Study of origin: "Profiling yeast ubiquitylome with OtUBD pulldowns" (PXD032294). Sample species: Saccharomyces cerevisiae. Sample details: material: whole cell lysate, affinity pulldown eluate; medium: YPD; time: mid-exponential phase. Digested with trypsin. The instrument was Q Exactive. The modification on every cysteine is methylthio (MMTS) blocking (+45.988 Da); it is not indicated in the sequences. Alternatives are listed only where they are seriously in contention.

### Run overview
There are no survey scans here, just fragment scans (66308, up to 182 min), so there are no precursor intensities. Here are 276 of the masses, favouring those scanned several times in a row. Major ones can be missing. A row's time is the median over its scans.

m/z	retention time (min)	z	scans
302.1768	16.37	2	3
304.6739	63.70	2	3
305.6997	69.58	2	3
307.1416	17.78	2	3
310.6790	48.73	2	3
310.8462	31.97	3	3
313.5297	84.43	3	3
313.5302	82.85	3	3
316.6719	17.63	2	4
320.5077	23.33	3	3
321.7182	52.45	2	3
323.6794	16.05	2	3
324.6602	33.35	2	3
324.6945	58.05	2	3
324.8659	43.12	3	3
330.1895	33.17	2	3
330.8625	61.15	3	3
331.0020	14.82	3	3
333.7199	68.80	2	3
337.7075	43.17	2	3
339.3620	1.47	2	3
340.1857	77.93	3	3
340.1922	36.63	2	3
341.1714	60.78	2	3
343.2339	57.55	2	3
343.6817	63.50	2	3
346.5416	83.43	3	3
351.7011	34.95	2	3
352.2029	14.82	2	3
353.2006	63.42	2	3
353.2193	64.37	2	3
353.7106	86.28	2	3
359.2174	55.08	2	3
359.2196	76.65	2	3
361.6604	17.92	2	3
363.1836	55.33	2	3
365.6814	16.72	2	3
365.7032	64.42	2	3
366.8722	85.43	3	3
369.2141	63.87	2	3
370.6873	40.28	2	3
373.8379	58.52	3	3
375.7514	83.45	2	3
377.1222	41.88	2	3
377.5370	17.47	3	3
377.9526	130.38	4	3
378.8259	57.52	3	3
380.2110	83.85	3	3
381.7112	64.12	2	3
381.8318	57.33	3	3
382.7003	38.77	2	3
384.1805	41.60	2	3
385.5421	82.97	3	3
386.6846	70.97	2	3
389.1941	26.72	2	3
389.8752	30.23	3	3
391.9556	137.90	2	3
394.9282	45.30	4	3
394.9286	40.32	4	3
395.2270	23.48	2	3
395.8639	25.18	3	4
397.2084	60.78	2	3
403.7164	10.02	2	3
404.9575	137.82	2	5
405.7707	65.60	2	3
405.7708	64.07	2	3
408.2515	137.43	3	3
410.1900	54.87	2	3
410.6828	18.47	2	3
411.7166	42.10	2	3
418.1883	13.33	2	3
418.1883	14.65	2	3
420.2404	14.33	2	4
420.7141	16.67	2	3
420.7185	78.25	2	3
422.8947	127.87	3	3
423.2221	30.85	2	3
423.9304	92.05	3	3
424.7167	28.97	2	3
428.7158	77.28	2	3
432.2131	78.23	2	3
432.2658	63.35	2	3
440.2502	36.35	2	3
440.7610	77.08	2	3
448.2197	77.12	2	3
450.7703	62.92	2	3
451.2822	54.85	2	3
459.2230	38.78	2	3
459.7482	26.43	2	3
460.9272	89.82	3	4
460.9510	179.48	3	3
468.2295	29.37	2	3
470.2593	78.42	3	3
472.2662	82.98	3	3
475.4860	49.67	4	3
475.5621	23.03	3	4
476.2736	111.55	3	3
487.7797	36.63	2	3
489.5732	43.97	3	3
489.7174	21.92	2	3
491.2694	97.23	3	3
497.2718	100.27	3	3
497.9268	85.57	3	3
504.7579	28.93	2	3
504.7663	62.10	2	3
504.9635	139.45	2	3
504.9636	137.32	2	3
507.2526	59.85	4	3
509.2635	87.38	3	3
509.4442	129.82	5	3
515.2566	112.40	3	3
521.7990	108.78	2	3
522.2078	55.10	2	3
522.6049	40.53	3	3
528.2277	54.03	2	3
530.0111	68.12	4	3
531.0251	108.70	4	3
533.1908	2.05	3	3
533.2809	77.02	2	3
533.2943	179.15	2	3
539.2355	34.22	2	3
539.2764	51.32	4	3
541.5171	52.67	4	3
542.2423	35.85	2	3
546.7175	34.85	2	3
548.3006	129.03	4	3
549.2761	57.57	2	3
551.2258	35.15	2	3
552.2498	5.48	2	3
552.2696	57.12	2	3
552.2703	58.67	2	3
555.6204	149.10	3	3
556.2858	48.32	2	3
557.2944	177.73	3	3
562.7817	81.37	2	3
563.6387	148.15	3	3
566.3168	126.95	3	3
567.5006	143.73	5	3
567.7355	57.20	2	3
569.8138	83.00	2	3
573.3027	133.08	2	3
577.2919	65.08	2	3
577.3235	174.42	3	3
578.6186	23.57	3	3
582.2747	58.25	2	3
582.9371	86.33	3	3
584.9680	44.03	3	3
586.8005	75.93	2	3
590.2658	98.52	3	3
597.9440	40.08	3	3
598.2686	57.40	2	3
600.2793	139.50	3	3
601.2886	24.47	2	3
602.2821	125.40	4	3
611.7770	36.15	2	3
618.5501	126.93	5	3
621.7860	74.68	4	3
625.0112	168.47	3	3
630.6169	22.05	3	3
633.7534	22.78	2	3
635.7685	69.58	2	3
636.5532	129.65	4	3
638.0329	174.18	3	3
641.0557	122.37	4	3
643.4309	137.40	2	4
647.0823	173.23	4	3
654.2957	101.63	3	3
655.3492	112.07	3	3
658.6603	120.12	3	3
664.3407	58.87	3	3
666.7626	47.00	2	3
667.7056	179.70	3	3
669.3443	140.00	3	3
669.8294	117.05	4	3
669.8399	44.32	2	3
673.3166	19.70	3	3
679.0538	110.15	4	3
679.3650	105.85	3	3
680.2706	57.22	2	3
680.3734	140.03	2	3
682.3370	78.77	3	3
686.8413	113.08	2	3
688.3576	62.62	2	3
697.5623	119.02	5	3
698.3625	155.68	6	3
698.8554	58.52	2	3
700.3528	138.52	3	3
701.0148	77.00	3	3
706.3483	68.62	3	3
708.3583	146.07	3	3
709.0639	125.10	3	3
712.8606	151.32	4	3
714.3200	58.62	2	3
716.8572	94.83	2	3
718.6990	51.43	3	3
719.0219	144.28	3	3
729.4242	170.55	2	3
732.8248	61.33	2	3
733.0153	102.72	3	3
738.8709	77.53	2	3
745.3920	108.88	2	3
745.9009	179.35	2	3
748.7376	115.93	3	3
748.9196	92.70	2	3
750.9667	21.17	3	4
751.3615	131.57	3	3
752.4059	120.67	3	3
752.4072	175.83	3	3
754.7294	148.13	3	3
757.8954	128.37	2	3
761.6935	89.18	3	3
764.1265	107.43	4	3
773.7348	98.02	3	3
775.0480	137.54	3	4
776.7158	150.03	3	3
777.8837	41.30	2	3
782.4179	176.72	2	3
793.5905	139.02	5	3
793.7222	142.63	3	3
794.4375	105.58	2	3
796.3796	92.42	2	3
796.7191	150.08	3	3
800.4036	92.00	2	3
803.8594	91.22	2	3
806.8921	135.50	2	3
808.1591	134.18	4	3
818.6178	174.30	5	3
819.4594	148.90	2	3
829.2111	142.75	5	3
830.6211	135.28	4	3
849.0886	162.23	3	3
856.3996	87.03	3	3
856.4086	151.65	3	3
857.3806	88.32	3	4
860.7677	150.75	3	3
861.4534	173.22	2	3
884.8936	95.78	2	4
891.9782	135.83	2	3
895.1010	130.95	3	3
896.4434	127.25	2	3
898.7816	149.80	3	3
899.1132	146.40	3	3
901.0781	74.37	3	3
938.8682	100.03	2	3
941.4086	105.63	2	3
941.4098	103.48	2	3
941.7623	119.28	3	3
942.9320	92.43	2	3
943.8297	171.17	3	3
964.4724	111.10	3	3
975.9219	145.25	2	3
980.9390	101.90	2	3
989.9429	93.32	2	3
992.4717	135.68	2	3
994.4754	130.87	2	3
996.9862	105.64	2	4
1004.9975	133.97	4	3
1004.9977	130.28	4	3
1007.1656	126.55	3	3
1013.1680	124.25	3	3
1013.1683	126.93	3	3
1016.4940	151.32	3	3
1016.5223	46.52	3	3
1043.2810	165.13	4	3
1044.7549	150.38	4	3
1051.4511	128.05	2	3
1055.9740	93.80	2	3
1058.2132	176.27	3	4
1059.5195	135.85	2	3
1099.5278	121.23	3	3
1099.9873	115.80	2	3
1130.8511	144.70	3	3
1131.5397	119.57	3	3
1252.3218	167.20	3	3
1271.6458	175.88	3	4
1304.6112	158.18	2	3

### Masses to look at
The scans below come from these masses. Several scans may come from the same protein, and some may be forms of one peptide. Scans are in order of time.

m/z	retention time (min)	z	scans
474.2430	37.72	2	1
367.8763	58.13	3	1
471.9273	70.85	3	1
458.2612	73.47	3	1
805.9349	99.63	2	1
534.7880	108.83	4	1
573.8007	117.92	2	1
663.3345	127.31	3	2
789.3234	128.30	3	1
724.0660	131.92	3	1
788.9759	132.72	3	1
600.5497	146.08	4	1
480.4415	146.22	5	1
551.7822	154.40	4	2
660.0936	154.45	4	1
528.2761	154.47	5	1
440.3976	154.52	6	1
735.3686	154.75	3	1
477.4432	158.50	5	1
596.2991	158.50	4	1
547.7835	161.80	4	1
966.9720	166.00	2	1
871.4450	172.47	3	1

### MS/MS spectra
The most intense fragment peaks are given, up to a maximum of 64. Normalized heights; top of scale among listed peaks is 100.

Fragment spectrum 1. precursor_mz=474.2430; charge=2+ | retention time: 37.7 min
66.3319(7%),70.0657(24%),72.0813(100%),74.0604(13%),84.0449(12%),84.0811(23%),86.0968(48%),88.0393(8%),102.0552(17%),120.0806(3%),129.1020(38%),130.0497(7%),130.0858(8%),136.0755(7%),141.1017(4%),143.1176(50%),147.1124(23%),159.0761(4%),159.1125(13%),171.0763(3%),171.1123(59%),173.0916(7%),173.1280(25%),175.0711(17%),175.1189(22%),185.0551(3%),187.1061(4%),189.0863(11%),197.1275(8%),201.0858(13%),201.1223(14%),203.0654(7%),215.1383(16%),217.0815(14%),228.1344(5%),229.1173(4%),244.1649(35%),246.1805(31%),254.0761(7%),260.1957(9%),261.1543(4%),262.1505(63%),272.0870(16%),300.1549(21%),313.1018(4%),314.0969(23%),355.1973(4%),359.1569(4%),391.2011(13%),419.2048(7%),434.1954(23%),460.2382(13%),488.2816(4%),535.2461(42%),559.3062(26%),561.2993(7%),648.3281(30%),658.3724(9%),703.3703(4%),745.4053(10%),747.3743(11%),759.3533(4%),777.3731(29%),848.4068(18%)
Assignment: VAELTGDSR - very strong
Source protein: Pre-mRNA-splicing helicase BRR2 (BRR2, P32639)
Peak labels: 72.0813 (imm V) | 74.0604 (imm T) | 84.0449 (imm E-H2O) | 86.0968 (imm L/I) | 88.0393 (imm D) | 102.0552 (imm E) | 143.1176 (a2) | 159.0761 (internal TG) | 171.1123 (b2) | 173.0916 (internal AE-CO) | 175.0711 (internal DS-CO) | 175.1189 (y1) | 185.0551 (internal DS-H2O) | 197.1275 (internal LT-H2O) | 201.0858 (internal AE) | 203.0654 (internal DS) | 215.1383 (internal LT) | 262.1505 (y2) | 300.1549 (b3) | 434.1954 (y4) | 535.2461 (y5) | 648.3281 (y6) | 777.3731 (y7) | 848.4068 (y8)

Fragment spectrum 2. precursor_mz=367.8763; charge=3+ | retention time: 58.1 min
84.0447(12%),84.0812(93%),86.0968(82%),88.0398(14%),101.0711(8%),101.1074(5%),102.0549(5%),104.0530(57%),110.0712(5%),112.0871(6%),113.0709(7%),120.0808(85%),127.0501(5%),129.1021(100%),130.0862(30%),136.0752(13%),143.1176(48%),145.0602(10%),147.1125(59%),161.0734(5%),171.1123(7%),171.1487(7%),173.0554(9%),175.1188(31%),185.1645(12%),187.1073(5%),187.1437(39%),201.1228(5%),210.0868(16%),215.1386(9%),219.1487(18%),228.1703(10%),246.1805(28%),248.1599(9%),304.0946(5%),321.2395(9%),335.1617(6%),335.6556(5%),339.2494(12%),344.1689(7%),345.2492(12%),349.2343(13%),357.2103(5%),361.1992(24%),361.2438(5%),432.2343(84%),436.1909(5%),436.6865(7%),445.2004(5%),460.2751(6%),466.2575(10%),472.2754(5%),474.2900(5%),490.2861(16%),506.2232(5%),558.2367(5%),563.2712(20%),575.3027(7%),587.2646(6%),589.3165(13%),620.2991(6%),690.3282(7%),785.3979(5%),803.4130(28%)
Assignment: AVKLDDDVVK - very strong
Source protein: Glycine--tRNA ligase 1, mitochondrial (GRS1, P38088)
Peak labels: 84.0812 (imm K-NH3) | 86.0968 (imm L/I) | 88.0398 (imm D) | 101.1074 (imm K) | 129.1021 (y1-H2O) | 130.0862 (y1-NH3) | 143.1176 (a2) | 147.1125 (y1) | 171.1123 (b2) | 228.1703 (y2-H2O) | 246.1805 (y2) | 345.2492 (y3) | 357.2103 (internal KLD) | 460.2751 (y4) | 466.2575 (y8(2+)) | 575.3027 (y5) | 690.3282 (y6) | 785.3979 (y7-H2O) | 803.4130 (y7)

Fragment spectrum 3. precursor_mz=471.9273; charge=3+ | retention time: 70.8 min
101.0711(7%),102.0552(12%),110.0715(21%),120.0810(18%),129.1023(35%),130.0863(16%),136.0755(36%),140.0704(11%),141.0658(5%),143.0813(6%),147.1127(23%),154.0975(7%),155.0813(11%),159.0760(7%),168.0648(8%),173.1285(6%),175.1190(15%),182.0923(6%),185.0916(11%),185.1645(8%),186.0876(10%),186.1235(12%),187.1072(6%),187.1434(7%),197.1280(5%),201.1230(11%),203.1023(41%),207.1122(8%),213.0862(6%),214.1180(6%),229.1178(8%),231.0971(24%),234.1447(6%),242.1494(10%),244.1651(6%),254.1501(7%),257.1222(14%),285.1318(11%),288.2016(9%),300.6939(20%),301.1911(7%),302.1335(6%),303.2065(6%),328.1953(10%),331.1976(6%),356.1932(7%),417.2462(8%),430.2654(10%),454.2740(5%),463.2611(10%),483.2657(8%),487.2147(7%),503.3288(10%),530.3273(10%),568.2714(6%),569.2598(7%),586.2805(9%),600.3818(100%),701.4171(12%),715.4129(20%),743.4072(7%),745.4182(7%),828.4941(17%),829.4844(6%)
Assignment: TEAANVLDPSLRK - very strong
Source protein: Pre-mRNA-splicing helicase BRR2 (BRR2, P32639)
Peak labels: 102.0552 (imm E) | 129.1023 (y1-H2O) | 130.0863 (y1-NH3) | 147.1127 (y1) | 203.1023 (a2) | 213.0862 (b2-H2O) | 231.0971 (b2) | 257.1222 (internal AAN) | 300.6939 (y5(2+)) | 302.1335 (b3) | 356.1932 (internal AANV) | 454.2740 (internal PSLR) | 487.2147 (b5) | 503.3288 (y4) | 568.2714 (b6-H2O) | 569.2598 (b6-NH3) | 586.2805 (b6) | 600.3818 (y5) | 715.4129 (y6) | 828.4941 (y7)

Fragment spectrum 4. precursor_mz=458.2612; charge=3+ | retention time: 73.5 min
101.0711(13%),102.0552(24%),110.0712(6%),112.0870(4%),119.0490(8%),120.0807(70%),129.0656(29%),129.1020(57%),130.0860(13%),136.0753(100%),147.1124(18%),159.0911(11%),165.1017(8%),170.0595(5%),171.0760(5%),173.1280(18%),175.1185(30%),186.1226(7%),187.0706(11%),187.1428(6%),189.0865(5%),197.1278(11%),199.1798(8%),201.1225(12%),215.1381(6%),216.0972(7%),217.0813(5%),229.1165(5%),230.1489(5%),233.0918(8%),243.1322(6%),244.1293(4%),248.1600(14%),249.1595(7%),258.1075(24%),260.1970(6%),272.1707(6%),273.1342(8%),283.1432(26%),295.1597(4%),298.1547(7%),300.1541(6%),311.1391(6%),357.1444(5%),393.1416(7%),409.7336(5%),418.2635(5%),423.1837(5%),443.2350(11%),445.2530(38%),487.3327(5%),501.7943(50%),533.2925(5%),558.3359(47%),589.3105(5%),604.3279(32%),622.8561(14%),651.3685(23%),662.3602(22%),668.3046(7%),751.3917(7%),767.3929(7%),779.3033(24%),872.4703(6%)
Assignment: AGELIARPGAYVR - very strong
Source protein: Probable metalloprotease ARX1 (ARX1, Q03862)
Peak labels: 101.0711 (a2) | 102.0552 (imm E) | 112.0870 (imm R-NH3) | 129.0656 (b2) | 136.0753 (imm Y) | 175.1185 (y1) | 187.0706 (internal GE) | 215.1381 (internal EL-CO) | 243.1322 (internal EL) | 258.1075 (b3) | 300.1541 (internal GEL) | 409.7336 (y7(2+)) | 445.2530 (y8(2+)) | 501.7943 (y9(2+)) | 558.3359 (y10(2+)) | 622.8561 (y11(2+)) | 651.3685 (y12(2+)) | 662.3602 (y6) | 872.4703 (y8-NH3)

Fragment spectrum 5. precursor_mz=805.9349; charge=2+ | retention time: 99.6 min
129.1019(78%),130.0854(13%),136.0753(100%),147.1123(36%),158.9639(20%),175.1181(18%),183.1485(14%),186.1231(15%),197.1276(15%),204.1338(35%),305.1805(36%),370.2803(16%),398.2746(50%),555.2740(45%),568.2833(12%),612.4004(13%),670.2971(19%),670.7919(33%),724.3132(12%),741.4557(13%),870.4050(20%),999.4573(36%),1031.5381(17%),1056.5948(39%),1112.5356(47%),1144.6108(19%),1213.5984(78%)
Assignment: KGLVTLETVDSYTGK - very strong
Source protein: Probable metalloprotease ARX1 (ARX1, Q03862)
Peak labels: 129.1019 (y1-H2O) | 130.0854 (y1-NH3) | 136.0753 (imm Y) | 147.1123 (y1) | 186.1231 (b2) | 204.1338 (y2) | 305.1805 (y3) | 370.2803 (a4) | 398.2746 (b4) | 555.2740 (y5) | 612.4004 (b6) | 670.2971 (y6) | 741.4557 (b7) | 870.4050 (y8) | 999.4573 (y9) | 1056.5948 (b10) | 1112.5356 (y10) | 1213.5984 (y11)

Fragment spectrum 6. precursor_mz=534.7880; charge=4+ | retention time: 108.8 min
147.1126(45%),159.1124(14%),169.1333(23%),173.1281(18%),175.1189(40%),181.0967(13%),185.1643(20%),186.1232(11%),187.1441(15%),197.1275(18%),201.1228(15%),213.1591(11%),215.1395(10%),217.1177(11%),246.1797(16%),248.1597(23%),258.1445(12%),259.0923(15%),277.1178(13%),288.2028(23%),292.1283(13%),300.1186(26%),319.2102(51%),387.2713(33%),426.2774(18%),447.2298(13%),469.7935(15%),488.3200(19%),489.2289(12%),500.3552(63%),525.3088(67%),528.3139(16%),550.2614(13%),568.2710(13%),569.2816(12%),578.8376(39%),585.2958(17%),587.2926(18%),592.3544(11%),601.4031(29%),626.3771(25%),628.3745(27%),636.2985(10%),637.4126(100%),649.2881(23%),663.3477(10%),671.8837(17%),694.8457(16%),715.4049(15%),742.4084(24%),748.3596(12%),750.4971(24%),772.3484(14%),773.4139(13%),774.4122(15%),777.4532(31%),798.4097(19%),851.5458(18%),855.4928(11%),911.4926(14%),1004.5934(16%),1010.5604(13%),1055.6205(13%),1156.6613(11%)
Assignment: GKDSTFASSVTGTLRPGDLVK - very strong
Source protein: Probable metalloprotease ARX1 (ARX1, Q03862)
Peak labels: 147.1126 (y1) | 186.1232 (b2) | 246.1797 (y2) | 489.2289 (b5) | 528.3139 (y10(2+)) | 578.8376 (y11(2+)) | 636.2985 (b6) | 671.8837 (y13(2+)) | 715.4049 (y14(2+)) | 742.4084 (y15-NH3(2+)) | 1055.6205 (y10) | 1156.6613 (y11)
Another precursor seems to contribute: ICRPLIIVSDGQSR/3 at m/z 534.95, with 175.1189 (y1) | 447.2298 (y4) | 649.2881 (y6) | 748.3596 (y7) | 855.4928 (b7)

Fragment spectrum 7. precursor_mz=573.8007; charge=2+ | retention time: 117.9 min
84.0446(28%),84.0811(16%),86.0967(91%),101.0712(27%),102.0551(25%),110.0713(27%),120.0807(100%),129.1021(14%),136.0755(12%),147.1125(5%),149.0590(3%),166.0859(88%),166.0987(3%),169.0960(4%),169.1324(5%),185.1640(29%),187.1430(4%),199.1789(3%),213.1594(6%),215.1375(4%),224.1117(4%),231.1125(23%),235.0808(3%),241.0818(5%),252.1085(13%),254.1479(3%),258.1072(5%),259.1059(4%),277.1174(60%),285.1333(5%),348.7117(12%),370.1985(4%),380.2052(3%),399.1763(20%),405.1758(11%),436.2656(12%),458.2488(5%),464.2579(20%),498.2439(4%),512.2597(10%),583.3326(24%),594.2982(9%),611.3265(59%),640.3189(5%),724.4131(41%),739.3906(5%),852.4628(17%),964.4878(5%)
Assignment: unknown

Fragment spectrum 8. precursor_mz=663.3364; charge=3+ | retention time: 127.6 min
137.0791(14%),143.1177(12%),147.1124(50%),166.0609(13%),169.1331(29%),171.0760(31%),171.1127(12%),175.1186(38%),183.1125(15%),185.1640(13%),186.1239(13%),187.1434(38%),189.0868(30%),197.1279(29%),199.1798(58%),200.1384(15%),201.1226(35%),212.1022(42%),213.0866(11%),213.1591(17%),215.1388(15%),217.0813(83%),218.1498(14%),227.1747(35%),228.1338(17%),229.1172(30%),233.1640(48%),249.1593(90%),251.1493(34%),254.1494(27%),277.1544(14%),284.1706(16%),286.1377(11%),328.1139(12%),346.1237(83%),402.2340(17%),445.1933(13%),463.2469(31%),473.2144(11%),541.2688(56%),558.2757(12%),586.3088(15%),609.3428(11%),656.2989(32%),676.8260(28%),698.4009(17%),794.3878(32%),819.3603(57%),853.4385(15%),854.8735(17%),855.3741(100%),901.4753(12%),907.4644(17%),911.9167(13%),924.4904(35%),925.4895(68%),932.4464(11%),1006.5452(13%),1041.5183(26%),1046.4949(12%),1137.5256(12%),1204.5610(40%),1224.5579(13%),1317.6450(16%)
Assignment: TDEVIILGTNLYDGAEHK - very strong
Source protein: Pre-mRNA-splicing helicase BRR2 (BRR2, P32639)
Peak labels: 147.1124 (y1) | 189.0868 (a2) | 217.0813 (b2) | 284.1706 (y2) | 328.1139 (b3-H2O) | 346.1237 (b3) | 445.1933 (b4) | 541.2688 (y5) | 558.2757 (b5) | 656.2989 (y6) | 819.3603 (y7) | 932.4464 (y8) | 1046.4949 (y9) | 1204.5610 (y11) | 1317.6450 (y12)

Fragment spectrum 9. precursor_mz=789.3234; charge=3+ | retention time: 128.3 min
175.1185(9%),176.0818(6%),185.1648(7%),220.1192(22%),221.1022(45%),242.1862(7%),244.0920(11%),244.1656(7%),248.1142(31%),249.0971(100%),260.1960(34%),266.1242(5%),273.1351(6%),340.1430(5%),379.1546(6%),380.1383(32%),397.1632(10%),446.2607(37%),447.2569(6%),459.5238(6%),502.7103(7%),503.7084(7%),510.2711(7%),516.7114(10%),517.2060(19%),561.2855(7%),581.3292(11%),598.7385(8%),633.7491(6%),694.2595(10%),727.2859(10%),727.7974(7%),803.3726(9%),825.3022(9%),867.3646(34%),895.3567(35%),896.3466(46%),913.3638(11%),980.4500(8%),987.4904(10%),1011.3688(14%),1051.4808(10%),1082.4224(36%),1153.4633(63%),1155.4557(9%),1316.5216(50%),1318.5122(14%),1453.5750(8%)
Assignment: QHMANEMAHYAADCWDGELK - very strong
Source protein: Glycine--tRNA ligase 1, mitochondrial (GRS1, P38088)
Peak labels: 242.1862 (y2-H2O) | 244.0920 (internal NE) | 248.1142 (b2-H2O) | 249.0971 (b2-NH3) | 260.1960 (y2) | 266.1242 (b2) | 340.1430 (internal HMA) | 379.1546 (b3-H2O) | 380.1383 (b3-NH3) | 397.1632 (b3) | 446.2607 (y4) | 516.7114 (b9-H2O(2+)) | 517.2060 (b9-NH3(2+)) | 561.2855 (y5) | 598.7385 (b10-NH3(2+)) | 633.7491 (b11-H2O(2+)) | 694.2595 (b6-NH3) | 727.2859 (y12(2+)) | 825.3022 (b7-NH3) | 895.3567 (b8-H2O) | 896.3466 (y7) | 913.3638 (b8) | 1082.4224 (y9) | 1153.4633 (y10) | 1316.5216 (y11) | 1453.5750 (y12)

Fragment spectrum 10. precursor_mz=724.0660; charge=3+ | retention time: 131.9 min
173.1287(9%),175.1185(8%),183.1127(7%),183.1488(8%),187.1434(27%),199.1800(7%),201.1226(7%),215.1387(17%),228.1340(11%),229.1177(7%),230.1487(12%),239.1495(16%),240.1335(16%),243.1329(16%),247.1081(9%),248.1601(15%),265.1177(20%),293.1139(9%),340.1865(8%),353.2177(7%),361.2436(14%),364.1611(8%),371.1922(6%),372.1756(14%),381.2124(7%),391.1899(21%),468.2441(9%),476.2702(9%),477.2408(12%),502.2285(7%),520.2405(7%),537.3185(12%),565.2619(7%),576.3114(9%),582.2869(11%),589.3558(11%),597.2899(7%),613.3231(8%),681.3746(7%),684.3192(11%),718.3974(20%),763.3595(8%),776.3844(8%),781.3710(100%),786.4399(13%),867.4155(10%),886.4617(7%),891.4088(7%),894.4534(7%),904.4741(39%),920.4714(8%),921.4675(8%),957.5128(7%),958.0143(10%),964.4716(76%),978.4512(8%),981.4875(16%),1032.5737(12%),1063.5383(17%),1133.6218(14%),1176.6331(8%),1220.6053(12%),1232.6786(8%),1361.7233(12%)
Assignment: QKLDNPIEVTKWEIDLTK - very strong
Source protein: Glycine--tRNA ligase 1, mitochondrial (GRS1, P38088)
Peak labels: 230.1487 (y2-H2O) | 239.1495 (b2-H2O) | 240.1335 (b2-NH3) | 248.1601 (y2) | 340.1865 (internal PIE) | 353.2177 (b3-NH3) | 361.2436 (y3) | 468.2441 (b4-NH3) | 476.2702 (y4) | 582.2869 (b5-NH3) | 589.3558 (y5) | 681.3746 (y11(2+)) | 718.3974 (y6) | 786.4399 (y13(2+)) | 886.4617 (y7-H2O) | 904.4741 (y7) | 920.4714 (b8-H2O) | 921.4675 (b8-NH3) | 957.5128 (y16(2+)) | 958.0143 (y16(2+) M+1) | 1032.5737 (y8) | 1133.6218 (y9) | 1232.6786 (y10) | 1361.7233 (y11)

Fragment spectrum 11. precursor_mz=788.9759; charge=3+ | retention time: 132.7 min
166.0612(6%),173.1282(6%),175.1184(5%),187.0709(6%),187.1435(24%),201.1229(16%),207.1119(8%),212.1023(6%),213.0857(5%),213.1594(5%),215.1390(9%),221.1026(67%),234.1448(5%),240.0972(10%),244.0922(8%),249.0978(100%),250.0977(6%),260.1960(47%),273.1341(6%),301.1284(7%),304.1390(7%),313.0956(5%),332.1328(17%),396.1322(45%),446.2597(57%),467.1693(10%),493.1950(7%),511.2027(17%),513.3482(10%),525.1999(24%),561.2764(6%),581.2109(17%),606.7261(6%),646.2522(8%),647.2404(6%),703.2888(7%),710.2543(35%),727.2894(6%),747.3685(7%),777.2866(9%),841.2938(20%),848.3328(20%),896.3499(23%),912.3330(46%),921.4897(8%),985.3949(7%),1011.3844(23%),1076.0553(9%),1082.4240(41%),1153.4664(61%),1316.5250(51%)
Relative to scan 9, this peptide measures about 1.04 Da lighter. The peaks in common include scan 9's y2, y4, y9, y10, y11 and y12(2+). Moved by the same mass: that scan's b8 to 912.3330.
Assignment: (-17.03)-QHM(+15.99)ANEMAHYAADCWDGELK - very strong
Source protein: Glycine--tRNA ligase 1, mitochondrial (GRS1, P38088)
Peak labels: 187.0709 (internal AD) | 221.1026 (a2) | 244.0922 (internal NE) | 249.0978 (b2) | 260.1960 (y2) | 273.1341 (internal HY-CO) | 301.1284 (internal HY) | 332.1328 (b3-CH4SO) | 396.1322 (b3) | 446.2597 (y4) | 467.1693 (b4) | 525.1999 (b9(2+)) | 581.2109 (b5) | 606.7261 (b10(2+)) | 646.2522 (b6-CH4SO) | 710.2543 (b6) | 727.2894 (y12(2+)) | 747.3685 (y6) | 841.2938 (b7) | 848.3328 (b8-CH4SO) | 912.3330 (b8) | 985.3949 (y17(2+)) | 1011.3844 (y8) | 1082.4240 (y9) | 1153.4664 (y10) | 1316.5250 (y11)

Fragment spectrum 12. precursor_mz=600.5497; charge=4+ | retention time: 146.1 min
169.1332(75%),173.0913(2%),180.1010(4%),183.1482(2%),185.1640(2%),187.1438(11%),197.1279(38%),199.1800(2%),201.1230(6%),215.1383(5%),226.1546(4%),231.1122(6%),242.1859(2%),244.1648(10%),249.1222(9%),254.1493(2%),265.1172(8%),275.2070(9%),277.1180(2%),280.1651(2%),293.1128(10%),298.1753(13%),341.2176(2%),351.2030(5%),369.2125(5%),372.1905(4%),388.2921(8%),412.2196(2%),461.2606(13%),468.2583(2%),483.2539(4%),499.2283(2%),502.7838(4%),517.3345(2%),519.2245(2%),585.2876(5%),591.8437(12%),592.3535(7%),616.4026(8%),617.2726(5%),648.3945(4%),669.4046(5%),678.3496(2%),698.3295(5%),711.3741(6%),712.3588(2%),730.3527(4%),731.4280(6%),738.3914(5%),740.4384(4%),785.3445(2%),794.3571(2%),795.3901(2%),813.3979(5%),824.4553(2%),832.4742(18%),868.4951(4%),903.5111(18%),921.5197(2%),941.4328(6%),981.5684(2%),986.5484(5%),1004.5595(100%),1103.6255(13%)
Assignment: EFLM(+15.99)AEIEHFVDPLDKSHPK isolated at M+1 - strong
Source protein: Glycine--tRNA ligase 1, mitochondrial (GRS1, P38088)
Peak labels: 226.1546 (y2-H2O) | 244.1648 (y2) | 249.1222 (a2) | 277.1180 (b2) | 372.1905 (b3-H2O) | 461.2606 (y8(2+)) | 468.2583 (y4) | 519.2245 (b4-H2O) | 711.3741 (y6) | 824.4553 (y7) | 903.5111 (y8-H2O) | 921.5197 (y8)

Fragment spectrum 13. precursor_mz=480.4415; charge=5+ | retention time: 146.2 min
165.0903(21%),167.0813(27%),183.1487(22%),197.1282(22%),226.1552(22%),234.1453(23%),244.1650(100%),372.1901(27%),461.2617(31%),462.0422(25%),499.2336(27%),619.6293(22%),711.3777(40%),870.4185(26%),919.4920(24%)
Assignment: EFLM(+15.99)AEIEHFVDPLDKSHPK - weak
Source protein: Glycine--tRNA ligase 1, mitochondrial (GRS1, P38088), if the peptide is right
Peak labels: 226.1552 (y2-H2O) | 244.1650 (y2) | 372.1901 (b3-H2O) | 461.2617 (y8(2+)) | 499.2336 (internal HFVD) | 711.3777 (y6)

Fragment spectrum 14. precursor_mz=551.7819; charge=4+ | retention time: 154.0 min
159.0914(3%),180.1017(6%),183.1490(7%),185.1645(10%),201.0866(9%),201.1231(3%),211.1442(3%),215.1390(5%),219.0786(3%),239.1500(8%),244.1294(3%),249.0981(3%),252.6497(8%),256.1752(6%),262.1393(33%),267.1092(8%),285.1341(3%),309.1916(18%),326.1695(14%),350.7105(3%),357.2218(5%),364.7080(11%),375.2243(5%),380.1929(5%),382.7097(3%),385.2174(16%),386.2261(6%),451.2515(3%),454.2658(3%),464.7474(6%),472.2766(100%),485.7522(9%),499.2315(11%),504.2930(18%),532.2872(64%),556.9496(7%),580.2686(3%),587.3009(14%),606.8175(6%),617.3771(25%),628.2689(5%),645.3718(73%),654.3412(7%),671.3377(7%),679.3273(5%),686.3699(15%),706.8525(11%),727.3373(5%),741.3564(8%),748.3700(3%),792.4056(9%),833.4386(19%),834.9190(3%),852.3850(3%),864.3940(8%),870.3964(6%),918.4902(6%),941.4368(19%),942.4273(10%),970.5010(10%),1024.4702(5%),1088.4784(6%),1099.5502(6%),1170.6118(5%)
Assignment: VREFLM(+15.99)AEIEHFVDPLDK - very strong
Source protein: Glycine--tRNA ligase 1, mitochondrial (GRS1, P38088)
Peak labels: 183.1490 (internal PL-CO) | 201.0866 (internal AE) | 211.1442 (internal PL) | 219.0786 (internal M(+15.99)A) | 239.1500 (b2-NH3) | 244.1294 (y2-H2O) | 249.0981 (internal EH-H2O) | 256.1752 (b2) | 262.1393 (y2) | 267.1092 (internal EH) | 285.1341 (internal HF) | 326.1695 (internal DPL) | 357.2218 (a3) | 375.2243 (y3) | 380.1929 (internal IEH) | 385.2174 (b3) | 454.2658 (y4-H2O) | 472.2766 (y4) | 485.7522 (y8(2+)) | 499.2315 (internal HFVD) | 504.2930 (a4) | 532.2872 (b4) | 587.3009 (y5) | 606.8175 (y10(2+)) | 617.3771 (a5) | 645.3718 (b5) | 671.3377 (y11(2+)) | 686.3699 (y6) | 706.8525 (y12(2+)) | 792.4056 (b6) | 833.4386 (y7) | 970.5010 (y8) | 1099.5502 (y9) | 1170.6118 (b10-CH4SO)

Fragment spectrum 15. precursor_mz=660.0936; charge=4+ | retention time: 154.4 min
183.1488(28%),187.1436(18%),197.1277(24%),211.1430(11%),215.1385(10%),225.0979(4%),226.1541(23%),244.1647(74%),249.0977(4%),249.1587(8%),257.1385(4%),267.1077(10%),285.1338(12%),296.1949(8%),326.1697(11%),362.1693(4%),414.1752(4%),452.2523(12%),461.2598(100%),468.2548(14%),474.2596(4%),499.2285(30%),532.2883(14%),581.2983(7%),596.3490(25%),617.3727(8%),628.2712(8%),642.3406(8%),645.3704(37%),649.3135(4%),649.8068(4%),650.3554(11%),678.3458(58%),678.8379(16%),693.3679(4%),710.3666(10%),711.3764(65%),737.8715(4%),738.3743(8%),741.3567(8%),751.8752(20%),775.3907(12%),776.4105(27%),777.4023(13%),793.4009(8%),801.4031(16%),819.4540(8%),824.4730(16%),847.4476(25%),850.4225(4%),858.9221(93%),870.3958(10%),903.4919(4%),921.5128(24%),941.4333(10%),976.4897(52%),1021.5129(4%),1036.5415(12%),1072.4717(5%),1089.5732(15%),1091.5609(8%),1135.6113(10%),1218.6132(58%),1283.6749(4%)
Assignment: VREFLMAEIEHFVDPLDKSHPK - very strong
Source protein: Glycine--tRNA ligase 1, mitochondrial (GRS1, P38088)
Peak labels: 183.1488 (internal PL-CO) | 211.1430 (internal PL) | 225.0979 (internal SH) | 226.1541 (y2-H2O) | 244.1647 (y2) | 249.0977 (internal EH-H2O) | 257.1385 (internal HF-CO) | 267.1077 (internal EH) | 285.1338 (internal HF) | 326.1697 (internal DPL) | 362.1693 (internal FVD) | 414.1752 (internal EHF) | 452.2523 (y8-H2O(2+)) | 461.2598 (y8(2+)) | 468.2548 (y4) | 499.2285 (internal HFVD) | 532.2883 (b4) | 596.3490 (y5) | 617.3727 (a5) | 645.3704 (b5) | 678.3458 (b11(2+)) | 693.3679 (y6-H2O) | 710.3666 (y12(2+)) | 711.3764 (y6) | 751.8752 (b12(2+)) | 776.4105 (b6) | 801.4031 (b13(2+)) | 819.4540 (a7) | 847.4476 (b7) | 858.9221 (b14(2+)) | 921.5128 (y8) | 976.4897 (b8) | 1021.5129 (b17(2+)) | 1036.5415 (y9) | 1089.5732 (b9) | 1135.6113 (y10) | 1218.6132 (b10)

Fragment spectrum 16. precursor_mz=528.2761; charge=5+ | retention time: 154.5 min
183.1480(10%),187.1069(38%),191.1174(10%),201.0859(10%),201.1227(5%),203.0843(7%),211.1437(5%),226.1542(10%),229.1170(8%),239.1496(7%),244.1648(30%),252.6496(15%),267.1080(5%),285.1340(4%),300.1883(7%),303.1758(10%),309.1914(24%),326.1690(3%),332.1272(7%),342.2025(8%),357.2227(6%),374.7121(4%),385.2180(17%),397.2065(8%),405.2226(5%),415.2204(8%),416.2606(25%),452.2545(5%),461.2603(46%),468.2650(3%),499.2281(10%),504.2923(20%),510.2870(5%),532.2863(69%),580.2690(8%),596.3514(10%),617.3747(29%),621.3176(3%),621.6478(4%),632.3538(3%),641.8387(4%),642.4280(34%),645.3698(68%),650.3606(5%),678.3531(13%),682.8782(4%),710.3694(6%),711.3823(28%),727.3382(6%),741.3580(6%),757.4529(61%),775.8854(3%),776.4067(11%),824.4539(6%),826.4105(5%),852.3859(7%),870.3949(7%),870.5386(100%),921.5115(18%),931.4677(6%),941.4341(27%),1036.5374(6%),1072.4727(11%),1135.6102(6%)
The same neutral mass as scan 15, in a different charge state and at about the same time. Shared peaks include scan 15's y2, y5, y6, y8, y8(2+), y9, y10 and y12(2+).
Assignment: VREFLMAEIEHFVDPLDKSHPK - very strong
Source protein: Glycine--tRNA ligase 1, mitochondrial (GRS1, P38088)
Peak labels: 183.1480 (internal PL-CO) | 191.1174 (y3(2+)) | 201.0859 (internal AE) | 201.1227 (internal LD-CO) | 203.0843 (internal MA) | 211.1437 (internal PL) | 226.1542 (y2-H2O) | 229.1170 (internal LD) | 239.1496 (b2-NH3) | 244.1648 (y2) | 267.1080 (internal EH) | 285.1340 (internal HF) | 326.1690 (internal DPL) | 332.1272 (internal MAE) | 357.2227 (a3) | 385.2180 (b3) | 415.2204 (b7-H2O(2+)) | 452.2545 (y8-H2O(2+)) | 461.2603 (y8(2+)) | 499.2281 (internal HFVD) | 504.2923 (a4) | 532.2863 (b4) | 596.3514 (y5) | 617.3747 (a5) | 621.3176 (y16(3+)) | 621.6478 (y16(3+) M+1) | 641.8387 (y11(2+)) | 645.3698 (b5) | 678.3531 (b11(2+)) | 710.3694 (y12(2+)) | 711.3823 (y6) | 776.4067 (b6) | 824.4539 (y7) | 921.5115 (y8) | 931.4677 (y16(2+)) | 1036.5374 (y9) | 1135.6102 (y10)

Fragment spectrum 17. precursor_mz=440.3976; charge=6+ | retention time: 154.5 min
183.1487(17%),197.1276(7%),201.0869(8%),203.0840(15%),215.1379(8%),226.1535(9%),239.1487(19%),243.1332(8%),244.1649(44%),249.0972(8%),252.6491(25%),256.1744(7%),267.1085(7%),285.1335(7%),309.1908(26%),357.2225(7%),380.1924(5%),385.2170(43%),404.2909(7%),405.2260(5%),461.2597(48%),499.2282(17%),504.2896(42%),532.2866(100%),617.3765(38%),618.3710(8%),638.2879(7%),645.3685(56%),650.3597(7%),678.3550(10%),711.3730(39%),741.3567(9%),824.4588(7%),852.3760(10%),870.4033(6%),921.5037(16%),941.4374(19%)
The same neutral mass as scan 16, at another charge and at about the same time. The peaks in common include that scan's b3, b4, b5, y2, y6, y7, y8 and y8(2+).
Assignment: VREFLMAEIEHFVDPLDKSHPK - strong
Source protein: Glycine--tRNA ligase 1, mitochondrial (GRS1, P38088)
Peak labels: 201.0869 (internal AE) | 203.0840 (internal MA) | 215.1379 (internal EI-CO) | 226.1535 (y2-H2O) | 239.1487 (b2-NH3) | 243.1332 (internal EI) | 244.1649 (y2) | 249.0972 (internal EH-H2O) | 256.1744 (b2) | 267.1085 (internal EH) | 285.1335 (internal HF) | 357.2225 (a3) | 380.1924 (b6-NH3(2+)) | 385.2170 (b3) | 461.2597 (y8(2+)) | 499.2282 (internal HFVD) | 504.2896 (a4) | 532.2866 (b4) | 617.3765 (a5) | 645.3685 (b5) | 678.3550 (internal PLDKSH) | 711.3730 (y6) | 824.4588 (y7) | 921.5037 (y8)

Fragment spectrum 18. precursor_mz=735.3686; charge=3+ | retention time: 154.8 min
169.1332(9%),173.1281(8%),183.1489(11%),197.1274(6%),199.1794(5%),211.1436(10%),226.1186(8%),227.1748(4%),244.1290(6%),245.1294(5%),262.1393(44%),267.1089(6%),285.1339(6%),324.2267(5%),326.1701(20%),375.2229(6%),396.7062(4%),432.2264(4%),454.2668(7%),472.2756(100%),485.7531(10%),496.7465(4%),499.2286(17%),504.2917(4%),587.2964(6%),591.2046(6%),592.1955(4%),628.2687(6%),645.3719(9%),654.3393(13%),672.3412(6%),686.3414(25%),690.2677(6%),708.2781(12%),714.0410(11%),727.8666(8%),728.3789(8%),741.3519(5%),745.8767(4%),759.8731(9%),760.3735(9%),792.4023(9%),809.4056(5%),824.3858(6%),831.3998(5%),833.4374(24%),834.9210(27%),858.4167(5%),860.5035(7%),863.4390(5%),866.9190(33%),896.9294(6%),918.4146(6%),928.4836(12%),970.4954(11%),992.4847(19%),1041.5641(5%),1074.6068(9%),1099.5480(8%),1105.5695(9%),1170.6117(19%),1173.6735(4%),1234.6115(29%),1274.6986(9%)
Same neutral mass as scan 14, in a different charge state. Shared peaks include that scan's y2, y3, y4, y5, y7, y8, y8(2+) and y9.
Assignment: VREFLM(+15.99)AEIEHFVDPLDK - strong
Source protein: Glycine--tRNA ligase 1, mitochondrial (GRS1, P38088)
Peak labels: 183.1489 (internal PL-CO) | 211.1436 (internal PL) | 244.1290 (y2-H2O) | 262.1393 (y2) | 267.1089 (internal EH) | 285.1339 (internal HF) | 326.1701 (internal DPL) | 375.2229 (y3) | 396.7062 (b6(2+)) | 432.2264 (b7(2+)) | 454.2668 (y4-H2O) | 472.2756 (y4) | 485.7531 (y8(2+)) | 496.7465 (b8(2+)) | 499.2286 (internal HFVD) | 587.2964 (y5) | 645.3719 (b5) | 686.3414 (b11(2+)) | 714.0410 (prec-CH4SO(3+)) | 759.8731 (b12(2+)) | 760.3735 (b12(2+) M+1) | 792.4023 (b6) | 809.4056 (b13(2+)) | 833.4374 (y7) | 863.4390 (b7) | 866.9190 (b14(2+)) | 928.4836 (b8-CH4SO) | 970.4954 (y8) | 992.4847 (b8) | 1041.5641 (b9-CH4SO) | 1099.5480 (y9) | 1105.5695 (b9) | 1170.6117 (b10-CH4SO) | 1234.6115 (b10)

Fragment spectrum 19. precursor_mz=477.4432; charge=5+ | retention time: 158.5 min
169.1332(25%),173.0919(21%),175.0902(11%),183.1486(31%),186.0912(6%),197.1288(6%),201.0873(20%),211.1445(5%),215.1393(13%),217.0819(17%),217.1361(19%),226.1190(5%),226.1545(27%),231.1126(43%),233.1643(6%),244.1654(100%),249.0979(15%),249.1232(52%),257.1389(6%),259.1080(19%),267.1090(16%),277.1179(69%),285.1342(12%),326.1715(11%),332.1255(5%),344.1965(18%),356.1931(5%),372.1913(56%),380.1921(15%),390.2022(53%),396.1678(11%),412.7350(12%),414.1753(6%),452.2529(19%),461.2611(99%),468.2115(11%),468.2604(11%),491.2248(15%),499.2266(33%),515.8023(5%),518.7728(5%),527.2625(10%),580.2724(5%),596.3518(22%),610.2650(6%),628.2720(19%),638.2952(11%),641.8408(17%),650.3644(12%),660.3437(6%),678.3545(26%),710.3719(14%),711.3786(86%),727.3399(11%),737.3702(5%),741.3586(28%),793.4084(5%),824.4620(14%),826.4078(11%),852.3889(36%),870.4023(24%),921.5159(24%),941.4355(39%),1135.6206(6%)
Assignment: EFLMAEIEHFVDPLDKSHPK isolated at M+1 - very strong
Source protein: Glycine--tRNA ligase 1, mitochondrial (GRS1, P38088)
Peak labels: 173.0919 (internal AE-CO) | 183.1486 (internal PL-CO) | 201.0873 (internal AE) | 211.1445 (internal PL) | 226.1190 (y4-NH3(2+)) | 226.1545 (y2-H2O) | 244.1654 (y2) | 249.0979 (internal EH-H2O) | 249.1232 (a2) | 257.1389 (internal HF-CO) | 259.1080 (b2-H2O) | 267.1090 (internal EH) | 277.1179 (b2) | 285.1342 (internal HF) | 326.1715 (internal DPL) | 332.1255 (internal MAE) | 356.1931 (y6(2+)) | 372.1913 (b3-H2O) | 380.1921 (internal IEH) | 390.2022 (b3) | 396.1678 (internal EHF-H2O) | 412.7350 (y7(2+)) | 414.1753 (internal EHF) | 452.2529 (y8-H2O(2+)) | 461.2611 (y8(2+)) | 468.2604 (y4) | 499.2266 (internal HFVD) | 518.7728 (y9(2+)) | 527.2625 (internal IEHF) | 596.3518 (y5) | 641.8408 (y11(2+)) | 678.3545 (internal PLDKSH) | 710.3719 (y12(2+)) | 711.3786 (y6) | 824.4620 (y7) | 921.5159 (y8) | 1135.6206 (y10)

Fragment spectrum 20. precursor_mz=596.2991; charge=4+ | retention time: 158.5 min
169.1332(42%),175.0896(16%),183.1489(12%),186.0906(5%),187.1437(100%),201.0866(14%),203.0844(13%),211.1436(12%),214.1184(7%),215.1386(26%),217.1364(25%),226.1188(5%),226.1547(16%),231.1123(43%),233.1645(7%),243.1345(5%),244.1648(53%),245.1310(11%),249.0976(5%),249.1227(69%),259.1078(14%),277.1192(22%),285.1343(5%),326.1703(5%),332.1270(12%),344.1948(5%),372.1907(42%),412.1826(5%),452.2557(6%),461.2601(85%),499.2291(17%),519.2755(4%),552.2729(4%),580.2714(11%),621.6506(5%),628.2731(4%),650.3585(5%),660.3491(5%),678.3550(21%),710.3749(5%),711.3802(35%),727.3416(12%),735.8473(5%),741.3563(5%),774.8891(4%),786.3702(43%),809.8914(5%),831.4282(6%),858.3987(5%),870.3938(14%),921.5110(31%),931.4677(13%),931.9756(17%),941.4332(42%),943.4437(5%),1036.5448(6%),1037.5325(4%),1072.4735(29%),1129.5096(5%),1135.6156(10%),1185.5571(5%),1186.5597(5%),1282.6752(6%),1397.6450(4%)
Relative to scan 17, the neutral mass is about 255.17 Da lighter. Recurring here: scan 17's y2, y6, y8 and y8(2+). Shifted by that mass: that scan's b4 to 277.1192 (b2 here).
Assignment: EFLMAEIEHFVDPLDKSHPK - very strong
Source protein: Glycine--tRNA ligase 1, mitochondrial (GRS1, P38088)
Peak labels: 226.1188 (y4-NH3(2+)) | 226.1547 (y2-H2O) | 244.1648 (y2) | 249.1227 (a2) | 259.1078 (b2-H2O) | 277.1192 (b2) | 326.1703 (internal DPL) | 332.1270 (internal MAE) | 372.1907 (b3-H2O) | 452.2557 (y8-H2O(2+)) | 461.2601 (y8(2+)) | 499.2291 (internal HFVD) | 678.3550 (internal PLDKSH) | 710.3749 (y12(2+)) | 711.3802 (y6) | 774.8891 (y13(2+)) | 831.4282 (y14(2+)) | 921.5110 (y8) | 931.4677 (y16(2+)) | 931.9756 (y16(2+) M+1) | 1036.5448 (y9) | 1135.6156 (y10) | 1282.6752 (y11)

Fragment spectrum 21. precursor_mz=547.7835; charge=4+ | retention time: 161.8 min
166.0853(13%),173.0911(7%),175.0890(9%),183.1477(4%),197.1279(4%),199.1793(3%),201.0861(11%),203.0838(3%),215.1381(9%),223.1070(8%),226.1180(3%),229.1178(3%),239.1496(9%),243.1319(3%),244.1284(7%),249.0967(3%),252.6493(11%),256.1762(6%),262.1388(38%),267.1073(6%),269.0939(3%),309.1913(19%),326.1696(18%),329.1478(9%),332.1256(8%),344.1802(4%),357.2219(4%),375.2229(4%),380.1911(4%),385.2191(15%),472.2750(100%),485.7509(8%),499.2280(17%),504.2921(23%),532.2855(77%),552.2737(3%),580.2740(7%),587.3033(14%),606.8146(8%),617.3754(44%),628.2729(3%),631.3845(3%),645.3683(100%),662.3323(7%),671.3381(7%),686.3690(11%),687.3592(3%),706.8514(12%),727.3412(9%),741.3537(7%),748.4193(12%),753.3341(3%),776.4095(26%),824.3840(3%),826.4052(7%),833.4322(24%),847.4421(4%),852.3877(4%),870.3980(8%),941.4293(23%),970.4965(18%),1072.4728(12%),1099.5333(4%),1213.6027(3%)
Relative to scan 18, the neutral mass is about 15.98 Da lighter. The peaks in common include that scan's y2, y3, y4, y5, y7, y8, y8(2+) and y9. Shifted by that mass: that scan's b6 to 776.4095, b7 to 847.4421.
Assignment: VREFLMAEIEHFVDPLDK - very strong
Source protein: Glycine--tRNA ligase 1, mitochondrial (GRS1, P38088)
Peak labels: 173.0911 (internal AE-CO) | 175.0890 (internal MA-CO) | 201.0861 (internal AE) | 203.0838 (internal MA) | 215.1381 (internal EI-CO) | 229.1178 (internal LD) | 239.1496 (b2-NH3) | 243.1319 (internal EI) | 244.1284 (y2-H2O) | 249.0967 (internal EH-H2O) | 256.1762 (b2) | 262.1388 (y2) | 267.1073 (internal EH) | 326.1696 (internal DPL) | 332.1256 (internal MAE) | 357.2219 (a3) | 375.2229 (y3) | 380.1911 (b6-NH3(2+)) | 385.2191 (b3) | 472.2750 (y4) | 485.7509 (y8(2+)) | 499.2280 (internal HFVD) | 504.2921 (a4) | 532.2855 (b4) | 587.3033 (y5) | 606.8146 (y10(2+)) | 617.3754 (a5) | 645.3683 (b5) | 662.3323 (y11-H2O(2+)) | 671.3381 (y11(2+)) | 686.3690 (y6) | 706.8514 (y12(2+)) | 748.4193 (a6) | 776.4095 (b6) | 833.4322 (y7) | 847.4421 (b7) | 970.4965 (y8) | 1099.5333 (y9)

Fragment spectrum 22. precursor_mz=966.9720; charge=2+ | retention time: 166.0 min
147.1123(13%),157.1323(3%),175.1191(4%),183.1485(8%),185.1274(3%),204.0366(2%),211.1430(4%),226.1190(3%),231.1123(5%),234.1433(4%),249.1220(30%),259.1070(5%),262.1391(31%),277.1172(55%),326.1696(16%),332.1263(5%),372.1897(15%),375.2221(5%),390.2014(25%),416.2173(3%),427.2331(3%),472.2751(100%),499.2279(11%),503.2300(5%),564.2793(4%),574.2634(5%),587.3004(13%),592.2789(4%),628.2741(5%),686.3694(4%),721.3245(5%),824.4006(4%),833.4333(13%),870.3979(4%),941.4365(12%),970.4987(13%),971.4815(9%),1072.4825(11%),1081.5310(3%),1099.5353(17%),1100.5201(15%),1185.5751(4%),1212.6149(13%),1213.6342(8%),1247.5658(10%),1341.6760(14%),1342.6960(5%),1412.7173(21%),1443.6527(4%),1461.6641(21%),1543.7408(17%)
Relative to scan 21, this peptide measures about 255.18 Da lighter. The peaks in common include that scan's y2, y3, y4, y5, y6, y7, y8 and y9. Shifted by that mass: scan 21's b4 to 277.1172 (b2 here), b5 to 390.2014 (b3 here), b7 to 592.2789 (b5 here).
Assignment: EFLMAEIEHFVDPLDK - very strong
Source protein: Glycine--tRNA ligase 1, mitochondrial (GRS1, P38088)
Peak labels: 147.1123 (y1) | 183.1485 (internal PL-CO) | 211.1430 (internal PL) | 249.1220 (a2) | 259.1070 (b2-H2O) | 262.1391 (y2) | 277.1172 (b2) | 326.1696 (internal DPL) | 332.1263 (internal MAE) | 372.1897 (b3-H2O) | 375.2221 (y3) | 390.2014 (b3) | 472.2751 (y4) | 499.2279 (internal HFVD) | 503.2300 (b4-H2O) | 564.2793 (a5) | 574.2634 (b5-H2O) | 587.3004 (y5) | 592.2789 (b5) | 686.3694 (y6) | 721.3245 (b6) | 833.4333 (y7) | 970.4987 (y8) | 1081.5310 (y9-H2O) | 1099.5353 (y9) | 1212.6149 (y10) | 1247.5658 (b10) | 1341.6760 (y11) | 1412.7173 (y12) | 1443.6527 (b12-H2O) | 1461.6641 (b12) | 1543.7408 (y13)

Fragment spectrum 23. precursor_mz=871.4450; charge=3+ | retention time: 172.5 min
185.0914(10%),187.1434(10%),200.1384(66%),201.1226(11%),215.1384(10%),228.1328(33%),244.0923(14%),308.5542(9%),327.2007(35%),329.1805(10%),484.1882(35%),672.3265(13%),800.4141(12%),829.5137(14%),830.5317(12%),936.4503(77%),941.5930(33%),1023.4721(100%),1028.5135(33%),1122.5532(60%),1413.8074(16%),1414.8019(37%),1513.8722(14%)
Assignment: AGDLDSLKDIFTTLVSPELLSTCK - strong
Source protein: Ankyrin repeat-containing protein YAR1 (YAR1, P46683)
Peak labels: 185.0914 (internal SP) | 187.1434 (internal TL-CO) | 201.1226 (internal SL) | 215.1384 (internal TL) | 244.0923 (b3) | 484.1882 (y4) | 672.3265 (b7) | 800.4141 (b8) | 936.4503 (y8) | 1023.4721 (y9) | 1028.5135 (b10) | 1122.5532 (y10)

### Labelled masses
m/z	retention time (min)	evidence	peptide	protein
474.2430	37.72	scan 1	VAELTGDSR	BRR2
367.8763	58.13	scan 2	AVKLDDDVVK	GRS1
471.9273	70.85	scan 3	TEAANVLDPSLRK	BRR2
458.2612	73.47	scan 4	AGELIARPGAYVR	ARX1
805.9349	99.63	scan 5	KGLVTLETVDSYTGK	ARX1
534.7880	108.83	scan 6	GKDSTFASSVTGTLRPGDLVK	ARX1
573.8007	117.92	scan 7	no label	-
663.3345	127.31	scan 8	TDEVIILGTNLYDGAEHK	BRR2
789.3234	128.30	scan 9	QHMANEMAHYAADCWDGELK	GRS1
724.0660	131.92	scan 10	QKLDNPIEVTKWEIDLTK	GRS1
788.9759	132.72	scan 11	(-17.03)-QHM(+15.99)ANEMAHYAADCWDGELK	GRS1
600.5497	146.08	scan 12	EFLM(+15.99)AEIEHFVDPLDKSHPK isolated at M+1	GRS1
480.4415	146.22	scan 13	EFLM(+15.99)AEIEHFVDPLDKSHPK (uncertain)	GRS1, if the peptide is right
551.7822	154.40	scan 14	VREFLM(+15.99)AEIEHFVDPLDK	GRS1
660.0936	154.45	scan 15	VREFLMAEIEHFVDPLDKSHPK	GRS1
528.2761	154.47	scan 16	VREFLMAEIEHFVDPLDKSHPK	GRS1
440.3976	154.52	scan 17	VREFLMAEIEHFVDPLDKSHPK	GRS1
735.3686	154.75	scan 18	VREFLM(+15.99)AEIEHFVDPLDK	GRS1
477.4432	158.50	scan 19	EFLMAEIEHFVDPLDKSHPK isolated at M+1	GRS1
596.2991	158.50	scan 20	EFLMAEIEHFVDPLDKSHPK	GRS1
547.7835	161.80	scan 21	VREFLMAEIEHFVDPLDK	GRS1
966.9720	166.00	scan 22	EFLMAEIEHFVDPLDK	GRS1
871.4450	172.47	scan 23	AGDLDSLKDIFTTLVSPELLSTCK	YAR1

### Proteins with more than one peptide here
- Scans 1, 3 and 8: 3 peptides of Pre-mRNA-splicing helicase BRR2 (BRR2, P32639). These scans cover residues 585-593, 783-795 and 1677-1694 of its 2163 residues.
- Scans 2, 9, 10, 11, 12, 14, 15, 16, 17, 18, 19, 20, 21 and 22: 7 peptides of Glycine--tRNA ligase 1, mitochondrial (GRS1, P38088). These scans cover residues 180-189, 295-316, 384-403 and 437-454 of its 690 residues. Scan 13 may belong here too.
- Scans 4, 5 and 6: 3 peptides of Probable metalloprotease ARX1 (ARX1, Q03862). These scans cover residues 120-140, 332-346 and 350-362 of its 593 residues.